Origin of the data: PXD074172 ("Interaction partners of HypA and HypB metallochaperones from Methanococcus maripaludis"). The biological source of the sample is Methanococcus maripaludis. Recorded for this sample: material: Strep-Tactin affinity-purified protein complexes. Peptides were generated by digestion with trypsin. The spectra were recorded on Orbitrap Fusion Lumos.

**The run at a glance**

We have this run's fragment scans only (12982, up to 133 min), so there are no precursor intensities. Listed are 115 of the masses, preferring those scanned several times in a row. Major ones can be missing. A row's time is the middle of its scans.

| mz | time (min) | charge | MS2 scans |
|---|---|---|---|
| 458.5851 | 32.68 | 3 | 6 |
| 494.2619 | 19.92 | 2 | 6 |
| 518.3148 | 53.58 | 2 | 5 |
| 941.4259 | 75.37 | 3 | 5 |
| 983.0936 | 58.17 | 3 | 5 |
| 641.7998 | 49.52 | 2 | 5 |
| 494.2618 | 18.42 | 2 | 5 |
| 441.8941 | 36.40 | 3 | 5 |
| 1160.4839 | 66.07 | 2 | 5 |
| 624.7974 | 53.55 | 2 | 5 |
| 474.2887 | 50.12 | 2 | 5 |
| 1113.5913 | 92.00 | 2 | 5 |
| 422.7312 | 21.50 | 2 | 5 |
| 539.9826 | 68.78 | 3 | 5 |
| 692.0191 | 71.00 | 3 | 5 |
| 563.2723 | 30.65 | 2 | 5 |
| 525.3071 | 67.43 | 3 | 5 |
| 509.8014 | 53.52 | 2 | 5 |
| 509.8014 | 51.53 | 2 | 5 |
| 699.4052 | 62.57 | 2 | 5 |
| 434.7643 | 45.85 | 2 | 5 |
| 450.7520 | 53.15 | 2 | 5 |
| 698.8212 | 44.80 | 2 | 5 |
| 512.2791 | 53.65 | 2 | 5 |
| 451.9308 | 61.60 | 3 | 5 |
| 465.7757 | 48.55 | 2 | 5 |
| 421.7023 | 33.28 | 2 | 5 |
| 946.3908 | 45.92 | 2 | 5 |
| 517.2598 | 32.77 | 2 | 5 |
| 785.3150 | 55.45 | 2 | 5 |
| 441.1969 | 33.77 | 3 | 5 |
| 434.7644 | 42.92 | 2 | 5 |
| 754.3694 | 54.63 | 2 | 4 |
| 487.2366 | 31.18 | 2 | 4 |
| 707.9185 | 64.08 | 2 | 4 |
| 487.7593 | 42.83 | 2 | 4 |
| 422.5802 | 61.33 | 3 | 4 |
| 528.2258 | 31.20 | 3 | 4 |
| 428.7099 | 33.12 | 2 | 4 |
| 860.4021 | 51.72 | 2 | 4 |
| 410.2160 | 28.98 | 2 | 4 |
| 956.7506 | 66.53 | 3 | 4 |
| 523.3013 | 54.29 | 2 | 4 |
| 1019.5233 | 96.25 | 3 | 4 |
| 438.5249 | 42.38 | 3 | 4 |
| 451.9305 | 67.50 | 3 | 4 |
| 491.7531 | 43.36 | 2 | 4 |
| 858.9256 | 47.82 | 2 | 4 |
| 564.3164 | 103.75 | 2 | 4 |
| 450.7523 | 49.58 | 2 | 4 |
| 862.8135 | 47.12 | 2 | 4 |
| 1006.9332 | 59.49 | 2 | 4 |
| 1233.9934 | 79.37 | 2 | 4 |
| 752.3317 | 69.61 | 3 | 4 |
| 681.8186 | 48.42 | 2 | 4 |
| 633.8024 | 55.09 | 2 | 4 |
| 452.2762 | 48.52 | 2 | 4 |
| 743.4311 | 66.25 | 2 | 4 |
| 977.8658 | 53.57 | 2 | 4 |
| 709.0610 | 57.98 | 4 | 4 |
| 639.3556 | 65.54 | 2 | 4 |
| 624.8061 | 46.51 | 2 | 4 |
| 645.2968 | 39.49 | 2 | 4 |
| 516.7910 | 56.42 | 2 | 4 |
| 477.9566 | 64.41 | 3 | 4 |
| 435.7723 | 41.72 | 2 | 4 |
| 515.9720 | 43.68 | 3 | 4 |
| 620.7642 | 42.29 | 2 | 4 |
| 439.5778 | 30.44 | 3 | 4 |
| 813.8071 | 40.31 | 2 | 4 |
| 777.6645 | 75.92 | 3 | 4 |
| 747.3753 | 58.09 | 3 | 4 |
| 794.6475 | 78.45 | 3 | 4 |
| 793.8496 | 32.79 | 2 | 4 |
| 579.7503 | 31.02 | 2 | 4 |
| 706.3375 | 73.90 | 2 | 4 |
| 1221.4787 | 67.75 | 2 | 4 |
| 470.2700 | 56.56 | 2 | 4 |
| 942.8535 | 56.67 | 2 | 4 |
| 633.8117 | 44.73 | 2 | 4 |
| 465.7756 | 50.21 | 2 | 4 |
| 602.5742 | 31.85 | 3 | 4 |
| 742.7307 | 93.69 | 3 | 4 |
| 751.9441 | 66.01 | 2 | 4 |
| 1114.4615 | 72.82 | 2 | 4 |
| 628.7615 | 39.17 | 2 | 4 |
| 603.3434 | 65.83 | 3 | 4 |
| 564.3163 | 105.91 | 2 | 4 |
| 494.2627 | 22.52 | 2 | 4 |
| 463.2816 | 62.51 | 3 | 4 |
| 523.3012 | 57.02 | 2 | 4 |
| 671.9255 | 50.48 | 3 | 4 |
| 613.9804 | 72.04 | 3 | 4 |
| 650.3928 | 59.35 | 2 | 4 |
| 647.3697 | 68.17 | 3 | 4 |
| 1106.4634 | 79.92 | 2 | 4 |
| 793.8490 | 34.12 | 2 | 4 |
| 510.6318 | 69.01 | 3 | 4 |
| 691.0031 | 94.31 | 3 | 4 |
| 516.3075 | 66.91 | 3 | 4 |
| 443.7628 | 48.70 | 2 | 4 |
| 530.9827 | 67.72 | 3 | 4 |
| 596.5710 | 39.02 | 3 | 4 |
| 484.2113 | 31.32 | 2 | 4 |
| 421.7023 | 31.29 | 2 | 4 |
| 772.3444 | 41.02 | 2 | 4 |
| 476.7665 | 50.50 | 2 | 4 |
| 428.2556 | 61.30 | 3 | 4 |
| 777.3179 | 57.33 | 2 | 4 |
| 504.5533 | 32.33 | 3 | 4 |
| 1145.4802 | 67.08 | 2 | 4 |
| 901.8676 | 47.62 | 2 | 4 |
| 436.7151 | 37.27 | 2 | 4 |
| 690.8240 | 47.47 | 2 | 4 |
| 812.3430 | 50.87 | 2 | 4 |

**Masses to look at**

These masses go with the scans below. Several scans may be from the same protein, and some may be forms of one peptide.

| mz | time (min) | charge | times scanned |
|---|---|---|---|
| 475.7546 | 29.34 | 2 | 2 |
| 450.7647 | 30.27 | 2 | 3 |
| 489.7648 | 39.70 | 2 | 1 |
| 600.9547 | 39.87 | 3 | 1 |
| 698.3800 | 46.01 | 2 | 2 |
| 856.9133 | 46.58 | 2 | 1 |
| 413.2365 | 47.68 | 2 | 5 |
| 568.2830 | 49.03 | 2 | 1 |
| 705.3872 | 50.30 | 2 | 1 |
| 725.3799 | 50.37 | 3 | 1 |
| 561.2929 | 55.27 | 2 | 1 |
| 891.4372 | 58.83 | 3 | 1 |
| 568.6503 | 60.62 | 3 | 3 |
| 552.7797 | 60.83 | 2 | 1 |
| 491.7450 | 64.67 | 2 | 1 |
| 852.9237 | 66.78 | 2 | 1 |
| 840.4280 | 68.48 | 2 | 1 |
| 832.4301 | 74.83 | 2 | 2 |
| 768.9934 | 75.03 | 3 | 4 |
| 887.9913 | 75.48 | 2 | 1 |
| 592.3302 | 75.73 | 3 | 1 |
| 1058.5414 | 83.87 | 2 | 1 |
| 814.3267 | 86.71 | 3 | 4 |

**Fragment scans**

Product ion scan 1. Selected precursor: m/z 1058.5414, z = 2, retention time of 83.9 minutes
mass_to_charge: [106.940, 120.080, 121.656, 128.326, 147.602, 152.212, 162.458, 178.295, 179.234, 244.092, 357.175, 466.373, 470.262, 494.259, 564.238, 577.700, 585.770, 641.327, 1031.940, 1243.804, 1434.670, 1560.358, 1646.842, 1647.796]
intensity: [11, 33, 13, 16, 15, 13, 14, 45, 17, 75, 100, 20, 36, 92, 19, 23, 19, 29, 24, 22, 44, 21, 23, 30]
Assigned peaks: 120.080: immonium F, 244.092: b_2, 357.175: b_3, 470.262: b_4, 494.259: y_4, 641.327: y_5
Match: NEIILVNC[Carbamidomethyl]YELLFPSYK with an M+1 precursor [30%]; or NELILVNC[Carbamidomethyl]YELLFPSYK with an M+1 precursor [30%]; or NEIILVNC[Carbamidomethyl]YELIFPSYK with an M+1 precursor [30%]
These differ only by I and L, which have the same mass.

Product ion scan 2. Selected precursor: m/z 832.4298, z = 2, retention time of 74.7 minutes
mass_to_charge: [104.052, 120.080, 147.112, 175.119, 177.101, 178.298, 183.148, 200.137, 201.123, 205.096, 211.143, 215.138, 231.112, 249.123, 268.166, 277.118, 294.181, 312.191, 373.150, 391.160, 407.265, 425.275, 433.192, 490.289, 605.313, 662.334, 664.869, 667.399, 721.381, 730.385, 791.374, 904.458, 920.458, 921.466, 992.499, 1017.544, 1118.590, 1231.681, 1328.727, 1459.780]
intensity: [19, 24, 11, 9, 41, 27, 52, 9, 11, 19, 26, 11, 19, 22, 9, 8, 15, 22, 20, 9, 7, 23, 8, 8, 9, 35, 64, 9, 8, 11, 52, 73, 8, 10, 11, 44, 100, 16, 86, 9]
Assigned peaks: 104.052: immonium M, 120.080: immonium F, 147.112: y_1, 177.101: a_2, 183.148: PI-CO internal, 205.096: b_2, 211.143: PI internal, 215.138: IT internal, 294.181: PIT-H2O internal, 312.191: PIT internal, 425.275: PITL internal, 433.192: b_4, 490.289: y_4, 605.313: y_5, 662.334: y_6, 664.869: y_12^2+, 667.399: PITLIE internal, 721.381: y_13-H2O^2+, 730.385: y_13^2+, 791.374: y_7, 904.458: y_8, 1017.544: y_9, 1118.590: y_10, 1231.681: y_11, 1328.727: y_12, 1459.780: y_13
Match: GFMPITLIEGDETIK [99%]

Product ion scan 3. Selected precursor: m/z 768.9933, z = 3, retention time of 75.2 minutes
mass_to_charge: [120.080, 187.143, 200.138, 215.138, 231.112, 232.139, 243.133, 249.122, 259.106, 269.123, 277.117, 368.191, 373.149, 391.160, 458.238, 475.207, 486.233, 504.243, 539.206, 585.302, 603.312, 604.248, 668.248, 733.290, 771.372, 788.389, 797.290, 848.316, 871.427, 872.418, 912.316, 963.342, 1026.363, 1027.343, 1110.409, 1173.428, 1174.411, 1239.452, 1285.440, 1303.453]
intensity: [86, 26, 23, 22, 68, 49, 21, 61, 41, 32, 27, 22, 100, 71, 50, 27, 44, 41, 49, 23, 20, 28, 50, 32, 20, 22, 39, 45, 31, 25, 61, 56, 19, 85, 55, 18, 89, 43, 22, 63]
Assigned peaks: nothing assigned
Match: unidentified

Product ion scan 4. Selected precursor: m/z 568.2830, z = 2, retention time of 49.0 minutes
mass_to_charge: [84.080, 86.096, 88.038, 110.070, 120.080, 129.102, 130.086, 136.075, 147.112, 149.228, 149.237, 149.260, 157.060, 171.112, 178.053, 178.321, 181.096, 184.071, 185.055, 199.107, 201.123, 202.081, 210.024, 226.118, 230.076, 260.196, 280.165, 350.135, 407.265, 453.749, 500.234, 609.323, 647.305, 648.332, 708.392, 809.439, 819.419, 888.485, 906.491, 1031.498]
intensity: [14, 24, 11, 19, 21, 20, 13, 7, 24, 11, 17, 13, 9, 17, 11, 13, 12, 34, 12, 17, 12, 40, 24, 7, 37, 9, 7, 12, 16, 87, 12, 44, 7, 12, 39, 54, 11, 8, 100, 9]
Assigned peaks: 84.080: immonium K-NH3, 86.096: immonium L/I, 88.038: immonium D, 120.080: immonium F, 129.102: y_1-H2O, 130.086: y_1-NH3, 147.112: y_1, 171.112: PT-CO internal, 181.096: PT-H2O internal, 199.107: PT internal, 201.123: TV internal, 202.081: a_2, 230.076: b_2, 260.196: y_2, 350.135: SDF internal, 407.265: y_3, 453.749: y_8^2+, 500.234: PTVSD internal, 609.323: y_5, 647.305: PTVSDF internal, 708.392: y_6, 809.439: y_7, 888.485: y_8-H2O, 906.491: y_8
Match: NDPTVSDFIK [99%]

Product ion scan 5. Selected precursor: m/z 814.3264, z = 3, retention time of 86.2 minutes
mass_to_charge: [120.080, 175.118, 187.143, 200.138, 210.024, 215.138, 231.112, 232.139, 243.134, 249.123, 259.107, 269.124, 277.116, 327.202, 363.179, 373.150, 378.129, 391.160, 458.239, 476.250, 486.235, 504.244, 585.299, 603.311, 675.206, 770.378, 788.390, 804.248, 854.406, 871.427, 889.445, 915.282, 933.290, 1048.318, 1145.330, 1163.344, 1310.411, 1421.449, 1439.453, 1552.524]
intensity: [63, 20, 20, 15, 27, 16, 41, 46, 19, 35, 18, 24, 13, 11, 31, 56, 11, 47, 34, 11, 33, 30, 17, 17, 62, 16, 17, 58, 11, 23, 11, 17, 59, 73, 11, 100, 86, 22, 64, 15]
Assigned peaks: nothing assigned
Match: no reliable match

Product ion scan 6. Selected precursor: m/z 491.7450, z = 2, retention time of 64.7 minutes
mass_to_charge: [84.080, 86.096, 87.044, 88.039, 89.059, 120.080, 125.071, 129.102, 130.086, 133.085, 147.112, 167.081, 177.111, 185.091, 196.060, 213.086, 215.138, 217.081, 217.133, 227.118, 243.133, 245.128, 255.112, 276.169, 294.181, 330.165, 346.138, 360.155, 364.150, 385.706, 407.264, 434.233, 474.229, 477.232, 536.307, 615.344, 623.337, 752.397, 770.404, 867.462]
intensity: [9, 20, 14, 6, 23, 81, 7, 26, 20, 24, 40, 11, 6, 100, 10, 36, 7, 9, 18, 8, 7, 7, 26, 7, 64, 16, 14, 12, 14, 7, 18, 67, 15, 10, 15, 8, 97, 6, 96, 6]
Assigned peaks: 84.080: immonium K-NH3, 86.096: immonium L/I, 88.039: a_1, 120.080: immonium F, 129.102: y_1-H2O, 130.086: y_1-NH3, 147.112: y_1, 185.091: a_2, 213.086: b_2, 215.138: EI-CO internal, 217.081: SE internal, 217.133: PF-CO internal, 243.133: EI internal, 245.128: PF internal, 276.169: y_2-H2O, 294.181: y_2, 330.165: SEI internal, 346.138: FSE-H2O internal, 360.155: b_3, 364.150: FSE internal, 385.706: y_6^2+, 407.264: y_3, 434.233: y_7^2+, 477.232: FSEI internal, 536.307: y_4, 623.337: y_5, 752.397: y_6-H2O, 770.404: y_6, 867.462: y_7
Match: DPFSEIFK [99%]

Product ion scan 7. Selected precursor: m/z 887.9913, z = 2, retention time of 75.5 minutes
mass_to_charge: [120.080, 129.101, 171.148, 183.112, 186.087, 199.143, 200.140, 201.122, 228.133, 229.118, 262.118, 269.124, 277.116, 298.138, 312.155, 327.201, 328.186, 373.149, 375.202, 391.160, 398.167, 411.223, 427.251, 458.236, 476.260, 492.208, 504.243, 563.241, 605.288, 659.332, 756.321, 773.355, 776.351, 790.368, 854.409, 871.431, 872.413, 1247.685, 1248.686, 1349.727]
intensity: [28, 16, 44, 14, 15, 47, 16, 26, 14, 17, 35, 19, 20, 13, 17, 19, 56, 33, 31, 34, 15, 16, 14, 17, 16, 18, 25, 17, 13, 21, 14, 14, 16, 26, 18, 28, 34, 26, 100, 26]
Assigned peaks: 120.080: immonium F, 129.101: y_1-H2O, 171.148: a_2, 199.143: b_2, 298.138: PAE internal, 328.186: b_3, 427.251: b_4, 1247.685: y_11
Match: VVEVTPAEFTIIIESK [55%]

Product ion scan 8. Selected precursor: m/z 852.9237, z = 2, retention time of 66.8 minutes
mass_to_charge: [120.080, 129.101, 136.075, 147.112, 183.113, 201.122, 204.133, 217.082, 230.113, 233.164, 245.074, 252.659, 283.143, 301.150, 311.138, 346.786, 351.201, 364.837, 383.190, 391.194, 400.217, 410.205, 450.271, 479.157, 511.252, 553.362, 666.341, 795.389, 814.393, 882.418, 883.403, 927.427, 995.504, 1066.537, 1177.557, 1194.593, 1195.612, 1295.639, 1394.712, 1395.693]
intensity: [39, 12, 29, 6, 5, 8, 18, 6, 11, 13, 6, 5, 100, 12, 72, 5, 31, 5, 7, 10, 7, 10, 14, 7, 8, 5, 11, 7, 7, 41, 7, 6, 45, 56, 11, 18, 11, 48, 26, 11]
Assigned peaks: 120.080: immonium F, 129.101: y_1-H2O, 136.075: immonium Y, 147.112: y_1, 183.113: VT-H2O internal, 201.122: VT internal, 204.133: y_2, 217.082: SE internal, 230.113: TQ internal, 283.143: a_2, 301.150: TQA internal, 311.138: b_2, 351.201: y_3, 400.217: VTQA internal, 410.205: b_3, 450.271: y_4, 511.252: b_4, 666.341: y_6, 795.389: y_7, 882.418: y_8, 995.504: y_9, 1066.537: y_10, 1177.557: y_11-NH3, 1194.593: y_11, 1295.639: y_12, 1394.712: y_13
Match: FYVTQALSESEVFGK [99%]

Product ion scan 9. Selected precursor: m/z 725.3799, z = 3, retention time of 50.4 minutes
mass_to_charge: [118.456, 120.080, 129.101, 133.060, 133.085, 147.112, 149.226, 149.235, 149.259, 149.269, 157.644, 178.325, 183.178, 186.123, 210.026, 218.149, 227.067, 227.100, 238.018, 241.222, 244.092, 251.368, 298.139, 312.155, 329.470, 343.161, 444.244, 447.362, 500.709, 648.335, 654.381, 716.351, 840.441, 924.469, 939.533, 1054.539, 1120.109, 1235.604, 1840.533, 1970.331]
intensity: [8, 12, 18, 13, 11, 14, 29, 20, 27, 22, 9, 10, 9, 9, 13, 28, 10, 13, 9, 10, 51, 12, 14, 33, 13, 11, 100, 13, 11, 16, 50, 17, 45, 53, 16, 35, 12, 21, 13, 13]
Assigned peaks: 129.101: y_1-H2O, 147.112: y_1, 186.123: GK internal, 218.149: y_2, 227.067: b_2-NH3, 227.100: EP internal, 244.092: b_2, 298.139: PEA internal, 312.155: PVD internal, 343.161: b_3, 444.244: y_4, 654.381: y_6, 840.441: y_8, 924.469: b_9, 1054.539: y_10, 1235.604: b_12
Match: DQVGKPLDAPVDVGEPIPEAK [99%]

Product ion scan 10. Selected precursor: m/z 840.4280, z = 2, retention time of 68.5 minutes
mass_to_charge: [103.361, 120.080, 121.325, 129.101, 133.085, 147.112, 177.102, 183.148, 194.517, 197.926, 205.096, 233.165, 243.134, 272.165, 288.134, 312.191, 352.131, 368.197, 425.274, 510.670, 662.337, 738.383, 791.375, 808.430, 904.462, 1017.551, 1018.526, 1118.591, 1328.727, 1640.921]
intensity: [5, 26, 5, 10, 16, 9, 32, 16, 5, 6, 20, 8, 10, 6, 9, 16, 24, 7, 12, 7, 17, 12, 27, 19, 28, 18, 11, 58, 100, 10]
Compared with scan 2, the neutral mass is about 16.00 Da heavier. The peaks in common include that scan's b_2, y_1, y_6, y_7, y_8, y_9, y_10 and y_12. Moved by the same mass, divided by the ion's charge: scan 2's y_13^2+ to 738.383.
Assigned peaks: 120.080: immonium F, 129.101: y_1-H2O, 147.112: y_1, 177.102: a_2, 205.096: b_2, 243.134: IE internal, 288.134: b_3-CH4SO, 312.191: PIT internal, 352.131: b_3, 425.274: PITL internal, 662.337: y_6, 738.383: y_13^2+, 791.375: y_7, 808.430: p-CH4SO^2+, 904.462: y_8, 1017.551: y_9, 1018.526: b_9, 1118.591: y_10, 1328.727: y_12
Match: GFM[Oxidation]PITLIEGDETIK [99%]

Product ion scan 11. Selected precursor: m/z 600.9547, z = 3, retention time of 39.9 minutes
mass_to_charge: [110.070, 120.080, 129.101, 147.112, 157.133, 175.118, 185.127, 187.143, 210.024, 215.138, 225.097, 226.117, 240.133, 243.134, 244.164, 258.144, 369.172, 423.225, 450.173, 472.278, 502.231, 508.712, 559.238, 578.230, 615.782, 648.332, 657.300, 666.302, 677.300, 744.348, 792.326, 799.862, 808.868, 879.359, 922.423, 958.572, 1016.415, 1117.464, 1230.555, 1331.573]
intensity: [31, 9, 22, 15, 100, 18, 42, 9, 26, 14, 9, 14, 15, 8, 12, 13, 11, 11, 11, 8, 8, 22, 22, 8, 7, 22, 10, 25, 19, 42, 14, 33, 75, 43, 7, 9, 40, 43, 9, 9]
Assigned peaks: 110.070: immonium H, 157.133: a_2, 175.118: y_1, 185.127: b_2, 187.143: TL-CO internal, 215.138: TL internal, 225.097: HS internal, 240.133: GVT-H2O internal, 243.134: LE internal, 258.144: GVT internal, 450.173: y_3, 508.712: y_8^2+, 559.238: y_9^2+, 578.230: y_4, 615.782: y_10^2+, 657.300: y_11-H2O^2+, 666.302: y_11^2+, 677.300: y_5, 744.348: y_13^2+, 792.326: y_6, 799.862: y_14-H2O^2+, 808.868: y_14^2+, 879.359: y_7, 1016.415: y_8, 1117.464: y_9, 1230.555: y_10
Match: ALEGVTLTHSDVQC[Carbamidomethyl]DR [99%]

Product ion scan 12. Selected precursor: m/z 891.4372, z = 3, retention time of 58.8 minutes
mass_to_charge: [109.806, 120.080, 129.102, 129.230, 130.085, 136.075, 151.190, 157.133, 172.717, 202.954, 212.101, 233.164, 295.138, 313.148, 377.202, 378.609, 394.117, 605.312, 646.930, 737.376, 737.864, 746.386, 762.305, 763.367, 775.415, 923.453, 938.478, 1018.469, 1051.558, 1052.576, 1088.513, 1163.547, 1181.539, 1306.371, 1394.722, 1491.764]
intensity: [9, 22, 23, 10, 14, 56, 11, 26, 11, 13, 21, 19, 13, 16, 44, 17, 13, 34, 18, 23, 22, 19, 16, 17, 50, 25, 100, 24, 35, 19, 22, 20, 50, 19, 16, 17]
Assigned peaks: 120.080: immonium F, 129.102: y_1-H2O, 130.085: y_1-NH3, 136.075: immonium Y, 157.133: a_2, 212.101: PN internal, 295.138: PNT-H2O internal, 313.148: PNT internal, 377.202: y_3, 605.312: y_5, 737.376: y_13-H2O^2+, 746.386: y_13^2+, 775.415: y_7, 938.478: y_8, 1051.558: y_9, 1181.539: b_10, 1394.722: y_12, 1491.764: y_13
Match: AIEKDEFGQYPNTQIYGIEVTEK [90%]

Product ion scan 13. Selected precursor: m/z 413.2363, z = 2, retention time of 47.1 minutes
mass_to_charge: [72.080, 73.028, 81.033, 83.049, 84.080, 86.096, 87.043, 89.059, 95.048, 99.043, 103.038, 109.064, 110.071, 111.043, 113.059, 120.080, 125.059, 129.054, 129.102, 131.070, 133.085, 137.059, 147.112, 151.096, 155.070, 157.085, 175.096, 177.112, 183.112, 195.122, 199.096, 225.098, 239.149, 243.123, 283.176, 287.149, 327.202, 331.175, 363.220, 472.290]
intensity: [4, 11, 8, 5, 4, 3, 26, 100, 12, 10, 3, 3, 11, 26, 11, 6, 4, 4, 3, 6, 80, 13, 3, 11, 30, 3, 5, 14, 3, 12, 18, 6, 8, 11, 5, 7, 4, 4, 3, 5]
Assigned peaks: nothing assigned
Match: unassigned

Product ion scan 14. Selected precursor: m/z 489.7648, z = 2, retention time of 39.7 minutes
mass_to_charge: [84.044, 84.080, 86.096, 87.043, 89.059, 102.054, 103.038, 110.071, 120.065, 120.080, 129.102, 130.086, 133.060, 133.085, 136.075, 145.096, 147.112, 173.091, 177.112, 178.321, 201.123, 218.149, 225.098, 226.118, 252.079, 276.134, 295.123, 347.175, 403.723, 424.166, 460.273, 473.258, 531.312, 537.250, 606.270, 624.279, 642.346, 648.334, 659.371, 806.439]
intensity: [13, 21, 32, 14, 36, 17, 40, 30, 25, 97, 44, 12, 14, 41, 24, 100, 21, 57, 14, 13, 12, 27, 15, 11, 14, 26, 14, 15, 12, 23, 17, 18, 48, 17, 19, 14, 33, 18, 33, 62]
Assigned peaks: 84.044: immonium E-H2O, 84.080: immonium K-NH3, 86.096: immonium L/I, 102.054: immonium E, 120.080: immonium F, 129.102: y_1-H2O, 130.086: y_1-NH3, 145.096: a_2, 147.112: y_1, 173.091: b_2, 201.123: y_2-NH3, 218.149: y_2, 276.134: FQ internal, 403.723: y_7^2+, 460.273: y_4, 531.312: y_5, 642.346: y_6-NH3, 659.371: y_6, 806.439: y_7
Match: TAFQALEAK [99%]

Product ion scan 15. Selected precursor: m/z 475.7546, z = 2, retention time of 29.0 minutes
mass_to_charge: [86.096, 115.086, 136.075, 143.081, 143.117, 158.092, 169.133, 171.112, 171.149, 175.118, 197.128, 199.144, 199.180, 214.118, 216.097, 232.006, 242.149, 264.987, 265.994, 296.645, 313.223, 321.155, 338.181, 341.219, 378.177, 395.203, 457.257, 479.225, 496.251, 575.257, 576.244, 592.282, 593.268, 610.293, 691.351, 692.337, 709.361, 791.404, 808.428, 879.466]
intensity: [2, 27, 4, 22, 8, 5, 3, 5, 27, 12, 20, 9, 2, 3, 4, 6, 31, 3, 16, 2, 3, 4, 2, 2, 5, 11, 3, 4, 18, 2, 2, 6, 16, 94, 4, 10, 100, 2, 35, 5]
Assigned peaks: 115.086: a_2, 136.075: immonium Y, 143.081: b_2, 143.117: AV-CO internal, 158.092: y_1-NH3, 171.112: AV internal, 171.149: VV-CO internal, 175.118: y_1, 199.144: VV internal, 214.118: VN internal, 216.097: NT internal, 242.149: b_3, 296.645: y_5-H2O^2+, 313.223: a_4, 321.155: y_2-NH3, 338.181: y_2, 341.219: b_4, 378.177: y_3-NH3, 395.203: y_3, 479.225: y_4-NH3, 496.251: y_4, 592.282: y_5-H2O, 593.268: y_5-NH3, 610.293: y_5, 691.351: y_6-H2O, 692.337: y_6-NH3, 709.361: y_6, 791.404: y_7-NH3, 808.428: y_7, 879.466: y_8
Match: AAVVNTGYR [99%]

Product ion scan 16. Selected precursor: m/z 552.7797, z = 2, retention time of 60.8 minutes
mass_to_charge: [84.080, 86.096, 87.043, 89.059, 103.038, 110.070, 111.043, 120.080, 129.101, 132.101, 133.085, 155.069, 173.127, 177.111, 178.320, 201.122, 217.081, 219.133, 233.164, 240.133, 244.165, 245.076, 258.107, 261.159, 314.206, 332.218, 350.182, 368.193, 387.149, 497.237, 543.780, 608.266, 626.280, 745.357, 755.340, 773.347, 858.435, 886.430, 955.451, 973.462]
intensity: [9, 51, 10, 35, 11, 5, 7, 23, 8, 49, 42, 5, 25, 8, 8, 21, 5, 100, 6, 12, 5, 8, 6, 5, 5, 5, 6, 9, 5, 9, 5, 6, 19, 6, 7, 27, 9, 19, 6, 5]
Assigned peaks: 84.080: immonium K-NH3, 86.096: immonium L/I, 120.080: immonium F, 132.101: y_1, 201.122: y_2-H2O, 219.133: y_2, 233.164: FL-CO internal, 240.133: b_2, 258.107: QE internal, 261.159: FL internal, 314.206: y_3-H2O, 332.218: y_3, 350.182: b_3-H2O, 368.193: b_3, 387.149: QEE internal, 497.237: b_4, 543.780: p-H2O^2+, 608.266: b_5-H2O, 626.280: b_5, 755.340: b_6-H2O, 773.347: b_6, 858.435: a_7, 886.430: b_7, 955.451: b_8-H2O, 973.462: b_8
Match: [Gln->pyro-Glu]-QKQEEFLSL [99%]

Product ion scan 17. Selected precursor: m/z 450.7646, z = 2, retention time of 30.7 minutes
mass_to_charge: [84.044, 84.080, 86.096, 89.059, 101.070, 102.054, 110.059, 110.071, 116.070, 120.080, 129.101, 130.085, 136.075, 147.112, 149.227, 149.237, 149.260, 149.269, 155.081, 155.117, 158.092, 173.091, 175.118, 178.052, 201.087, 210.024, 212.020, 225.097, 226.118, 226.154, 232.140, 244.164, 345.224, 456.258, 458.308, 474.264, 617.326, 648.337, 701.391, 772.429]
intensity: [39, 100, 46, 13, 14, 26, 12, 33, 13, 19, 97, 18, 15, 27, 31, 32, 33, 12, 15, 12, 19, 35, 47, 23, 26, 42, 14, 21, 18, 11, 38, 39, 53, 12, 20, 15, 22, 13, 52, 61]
Assigned peaks: 84.044: immonium E-H2O, 84.080: immonium K-NH3, 86.096: immonium L/I, 102.054: immonium E, 158.092: y_1-NH3, 175.118: y_1, 345.224: y_3, 458.308: y_4, 701.391: y_6, 772.429: y_7
Match: KANELGIR [98%]

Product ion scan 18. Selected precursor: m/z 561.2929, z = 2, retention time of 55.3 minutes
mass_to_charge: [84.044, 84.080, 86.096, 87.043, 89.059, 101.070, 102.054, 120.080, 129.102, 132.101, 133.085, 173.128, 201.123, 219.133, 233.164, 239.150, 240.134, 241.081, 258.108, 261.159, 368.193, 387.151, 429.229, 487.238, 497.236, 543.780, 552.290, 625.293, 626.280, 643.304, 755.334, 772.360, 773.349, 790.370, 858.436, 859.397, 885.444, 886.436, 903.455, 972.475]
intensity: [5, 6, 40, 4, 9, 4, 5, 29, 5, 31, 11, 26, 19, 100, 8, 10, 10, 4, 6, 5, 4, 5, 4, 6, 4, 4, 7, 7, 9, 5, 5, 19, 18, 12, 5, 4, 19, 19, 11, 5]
Against scan 16, this peptide measures about 17.03 Da heavier. Recurring here: scan 16's y_1 and y_2. Moved by the same mass: scan 16's b_5 to 643.304, b_6 to 790.370, b_7 to 903.455.
Assigned peaks: 84.044: immonium E-H2O, 84.080: immonium K-NH3, 86.096: immonium L/I, 101.070: a_1, 102.054: immonium E, 120.080: immonium F, 132.101: y_1, 201.123: y_2-H2O, 219.133: y_2, 233.164: FL-CO internal, 239.150: b_2-H2O, 240.134: b_2-NH3, 258.108: QE internal, 261.159: FL internal, 368.193: b_3-NH3, 387.151: QEE internal, 487.238: b_8-NH3^2+, 497.236: b_4-NH3, 552.290: p-H2O^2+, 625.293: b_5-H2O, 626.280: b_5-NH3, 643.304: b_5, 772.360: b_6-H2O, 773.349: b_6-NH3, 790.370: b_6, 885.444: b_7-H2O, 886.436: b_7-NH3, 903.455: b_7, 972.475: b_8-H2O
Match: QKQEEFLSL [99%]

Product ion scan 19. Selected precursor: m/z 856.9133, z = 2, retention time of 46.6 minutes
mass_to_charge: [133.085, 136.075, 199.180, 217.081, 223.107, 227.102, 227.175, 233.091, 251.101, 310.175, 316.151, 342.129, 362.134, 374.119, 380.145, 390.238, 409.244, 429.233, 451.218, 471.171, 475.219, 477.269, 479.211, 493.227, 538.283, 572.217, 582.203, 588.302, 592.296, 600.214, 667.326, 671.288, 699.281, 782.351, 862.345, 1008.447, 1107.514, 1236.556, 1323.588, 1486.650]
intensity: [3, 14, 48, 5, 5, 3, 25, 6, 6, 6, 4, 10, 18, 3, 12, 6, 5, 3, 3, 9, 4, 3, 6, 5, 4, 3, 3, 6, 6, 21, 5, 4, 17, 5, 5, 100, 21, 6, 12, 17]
Assigned peaks: 136.075: immonium Y, 199.180: a_2, 217.081: SE internal, 223.107: YS-CO internal, 227.102: PE internal, 227.175: b_2, 233.091: YS-H2O internal, 251.101: YS internal, 310.175: y_2, 316.151: SEV internal, 342.129: PED internal, 362.134: YSE-H2O internal, 374.119: EDE internal, 380.145: YSE internal, 390.238: b_3, 409.244: y_3, 471.171: PEDE internal, 477.269: b_4, 479.211: YSEV internal, 493.227: IYSE internal, 538.283: y_4, 588.302: b_5-H2O, 600.214: PEDEE internal, 667.326: y_5, 699.281: PEDEEV internal, 782.351: y_6, 1008.447: y_8, 1107.514: y_9, 1236.556: y_10, 1323.588: y_11, 1486.650: y_12
Match: IIYSEVPEDEEVYK [99%]

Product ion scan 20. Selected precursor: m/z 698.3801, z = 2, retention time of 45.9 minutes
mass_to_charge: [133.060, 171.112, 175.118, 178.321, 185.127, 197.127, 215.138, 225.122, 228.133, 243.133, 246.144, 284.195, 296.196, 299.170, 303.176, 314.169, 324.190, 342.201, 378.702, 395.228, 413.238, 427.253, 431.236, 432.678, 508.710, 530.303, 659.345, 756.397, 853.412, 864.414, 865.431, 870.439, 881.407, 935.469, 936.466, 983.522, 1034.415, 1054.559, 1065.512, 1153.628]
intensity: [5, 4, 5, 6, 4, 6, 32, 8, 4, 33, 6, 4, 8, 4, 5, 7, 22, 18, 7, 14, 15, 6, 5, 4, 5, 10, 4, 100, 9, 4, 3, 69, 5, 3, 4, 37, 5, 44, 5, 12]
Assigned peaks: 171.112: VA internal, 175.118: y_1, 185.127: AL internal, 215.138: a_2, 225.122: b_2-H2O, 228.133: LN internal, 243.133: b_2, 284.195: LVA internal, 299.170: ALN internal, 303.176: y_3, 324.190: b_3-H2O, 342.201: b_3, 378.702: y_7^2+, 395.228: b_4-H2O, 413.238: b_4, 431.236: y_4, 530.303: y_5, 659.345: y_6, 756.397: y_7, 853.412: y_8-NH3, 870.439: y_8, 983.522: y_9, 1054.559: y_10, 1153.628: y_11
Match: ELVALNPEVQGAR [99%]

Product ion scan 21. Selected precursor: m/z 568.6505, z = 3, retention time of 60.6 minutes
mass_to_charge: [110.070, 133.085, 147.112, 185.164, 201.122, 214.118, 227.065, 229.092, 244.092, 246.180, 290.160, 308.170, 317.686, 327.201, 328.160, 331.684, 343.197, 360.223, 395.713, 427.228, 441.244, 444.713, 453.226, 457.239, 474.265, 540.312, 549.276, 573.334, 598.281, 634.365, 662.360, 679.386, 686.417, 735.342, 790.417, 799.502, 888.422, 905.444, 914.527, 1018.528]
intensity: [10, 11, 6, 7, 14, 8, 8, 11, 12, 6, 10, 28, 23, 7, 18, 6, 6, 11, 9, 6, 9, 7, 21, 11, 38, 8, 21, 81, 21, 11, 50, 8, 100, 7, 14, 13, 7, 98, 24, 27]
Assigned peaks: 110.070: immonium H, 147.112: y_1, 214.118: VN internal, 229.092: NN internal, 244.092: QD internal, 246.180: y_2, 290.160: b_3-H2O, 308.170: b_3, 327.201: LVN internal, 328.160: VNN internal, 331.684: b_7^2+, 343.197: y_3-NH3, 360.223: y_3, 395.713: b_8^2+, 427.228: VNNV internal, 441.244: LVNN internal, 444.713: b_9-NH3^2+, 453.226: b_9^2+, 457.239: y_4-NH3, 474.265: y_4, 549.276: b_6, 573.334: y_5, 598.281: PSGLQD internal, 634.365: a_7, 662.360: b_7, 686.417: y_6, 790.417: b_8, 799.502: y_7, 888.422: b_9-NH3, 905.444: b_9, 914.527: y_8, 1018.528: b_10
Match: GLHPSGLQDILVNNVK [99%]

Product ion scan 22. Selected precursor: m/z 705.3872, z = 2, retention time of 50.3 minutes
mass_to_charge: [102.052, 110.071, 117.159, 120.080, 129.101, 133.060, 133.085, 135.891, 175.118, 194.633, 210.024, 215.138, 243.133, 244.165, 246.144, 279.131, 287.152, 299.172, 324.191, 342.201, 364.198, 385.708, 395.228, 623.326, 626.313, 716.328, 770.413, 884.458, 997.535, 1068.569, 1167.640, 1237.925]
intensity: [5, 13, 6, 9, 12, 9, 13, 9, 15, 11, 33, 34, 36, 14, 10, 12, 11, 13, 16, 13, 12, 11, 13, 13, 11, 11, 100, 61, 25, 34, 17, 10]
Assigned peaks: 175.118: y_1, 215.138: a_2, 243.133: b_2, 299.172: ALN internal, 324.191: b_3-H2O, 342.201: b_3, 385.708: y_7^2+, 395.228: b_4-H2O, 770.413: y_7, 884.458: y_8, 997.535: y_9, 1068.569: y_10, 1167.640: y_11
Match: ELVALNPEIQGAR [60%]; or ELVAINPEIQGAR [35%]
These differ only by I and L, which have the same mass.

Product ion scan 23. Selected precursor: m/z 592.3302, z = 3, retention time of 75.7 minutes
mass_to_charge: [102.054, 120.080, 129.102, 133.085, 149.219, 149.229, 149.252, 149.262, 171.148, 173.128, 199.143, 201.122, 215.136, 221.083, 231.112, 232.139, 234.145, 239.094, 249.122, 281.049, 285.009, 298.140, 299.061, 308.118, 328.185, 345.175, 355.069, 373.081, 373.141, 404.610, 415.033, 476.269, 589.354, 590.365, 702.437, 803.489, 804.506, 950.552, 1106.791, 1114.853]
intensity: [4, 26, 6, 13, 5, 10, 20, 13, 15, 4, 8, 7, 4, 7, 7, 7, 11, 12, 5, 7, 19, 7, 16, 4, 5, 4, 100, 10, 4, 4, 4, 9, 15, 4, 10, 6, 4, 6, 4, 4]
Assigned peaks: 102.054: immonium E, 120.080: immonium F, 129.102: y_1-H2O, 171.148: a_2, 199.143: b_2, 234.145: y_2, 298.140: PAE internal, 328.185: b_3, 345.175: y_3-H2O, 476.269: y_4, 589.354: y_5, 702.437: y_6, 803.489: y_7, 950.552: y_8
Match: VVEVTPAEFTIIIESK [99%]

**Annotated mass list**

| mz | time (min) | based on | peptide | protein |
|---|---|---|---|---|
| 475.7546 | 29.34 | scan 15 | AAVVNTGYR | rpl32e |
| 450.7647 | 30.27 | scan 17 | KANELGIR | rpl32e |
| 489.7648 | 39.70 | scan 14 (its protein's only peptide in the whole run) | TAFQALEAK | rps19e (rests on one peptide) |
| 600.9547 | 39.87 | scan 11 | ALEGVTLTHSDVQC[Carbamidomethyl]DR | MMP1679 |
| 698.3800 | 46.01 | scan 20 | ELVALNPEVQGAR | rpl32e |
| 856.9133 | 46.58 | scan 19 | IIYSEVPEDEEVYK | HSP20 family protein (A0A7J9NYU4) |
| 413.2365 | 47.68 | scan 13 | not assigned | - |
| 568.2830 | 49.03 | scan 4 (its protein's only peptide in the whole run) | NDPTVSDFIK | Methyl-coenzyme M reductase subunit D (A0A7J9NQX4) (rests on one peptide) |
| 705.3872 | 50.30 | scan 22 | ELVALNPEIQGAR (I or L uncertain) | a variant or close relative of rpl32e |
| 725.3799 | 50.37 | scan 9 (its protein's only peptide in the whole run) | DQVGKPLDAPVDVGEPIPEAK | mcrG (rests on one peptide) |
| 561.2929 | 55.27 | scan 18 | QKQEEFLSL | rpl32e |
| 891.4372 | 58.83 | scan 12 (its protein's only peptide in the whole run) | AIEKDEFGQYPNTQIYGIEVTEK | moaC (rests on one peptide) |
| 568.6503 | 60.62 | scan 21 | GLHPSGLQDILVNNVK | rpl32e |
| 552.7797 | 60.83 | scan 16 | [Gln->pyro-Glu]-QKQEEFLSL | rpl32e |
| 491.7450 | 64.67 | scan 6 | DPFSEIFK | HSP20 family protein (A0A7J9NYU4) |
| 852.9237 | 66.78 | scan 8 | FYVTQALSESEVFGK | Uncharacterized protein (A0A7J9PRA2) |
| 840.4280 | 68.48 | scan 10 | GFM[Oxidation]PITLIEGDETIK | HSP20 family protein (A0A7J9NYU4) |
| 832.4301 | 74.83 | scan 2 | GFMPITLIEGDETIK | HSP20 family protein (A0A7J9NYU4) |
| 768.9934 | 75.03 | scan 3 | not assigned | - |
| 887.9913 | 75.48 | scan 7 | VVEVTPAEFTIIIESK (uncertain) | MMP1679, if the peptide is right |
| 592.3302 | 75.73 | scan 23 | VVEVTPAEFTIIIESK | MMP1679 |
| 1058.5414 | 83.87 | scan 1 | NEIILVNC[Carbamidomethyl]YELLFPSYK with an M+1 precursor (I or L uncertain) | Uncharacterized protein (A0A7J9PRA2) |
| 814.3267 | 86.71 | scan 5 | not assigned | - |

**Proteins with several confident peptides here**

- Scans 1 and 8: 2 peptides of Uncharacterized protein (HNP87_000852, A0A7J9PRA2). These scans cover residues 6-20 and 69-85 of its 165 residues.
- Scans 2, 6, 10 and 19: 3 peptides of HSP20 family protein (H0S71_08455, A0A7J9NYU4). These scans cover residues 8-15, 48-62 and 101-114 of its 154 residues.
- Scans 11 and 23: 2 peptides of UPF0179 protein MMP1679 (MMP1679, Q6LWN0). These scans cover residues 67-82 and 84-99 of its 145 residues. Scan 7 may belong here too.
- Scans 15, 16, 17, 18, 20, 21 and 22: 6 peptides of Large ribosomal subunit protein eL32 (rpl32e, Q6LXD6) or of its close relatives.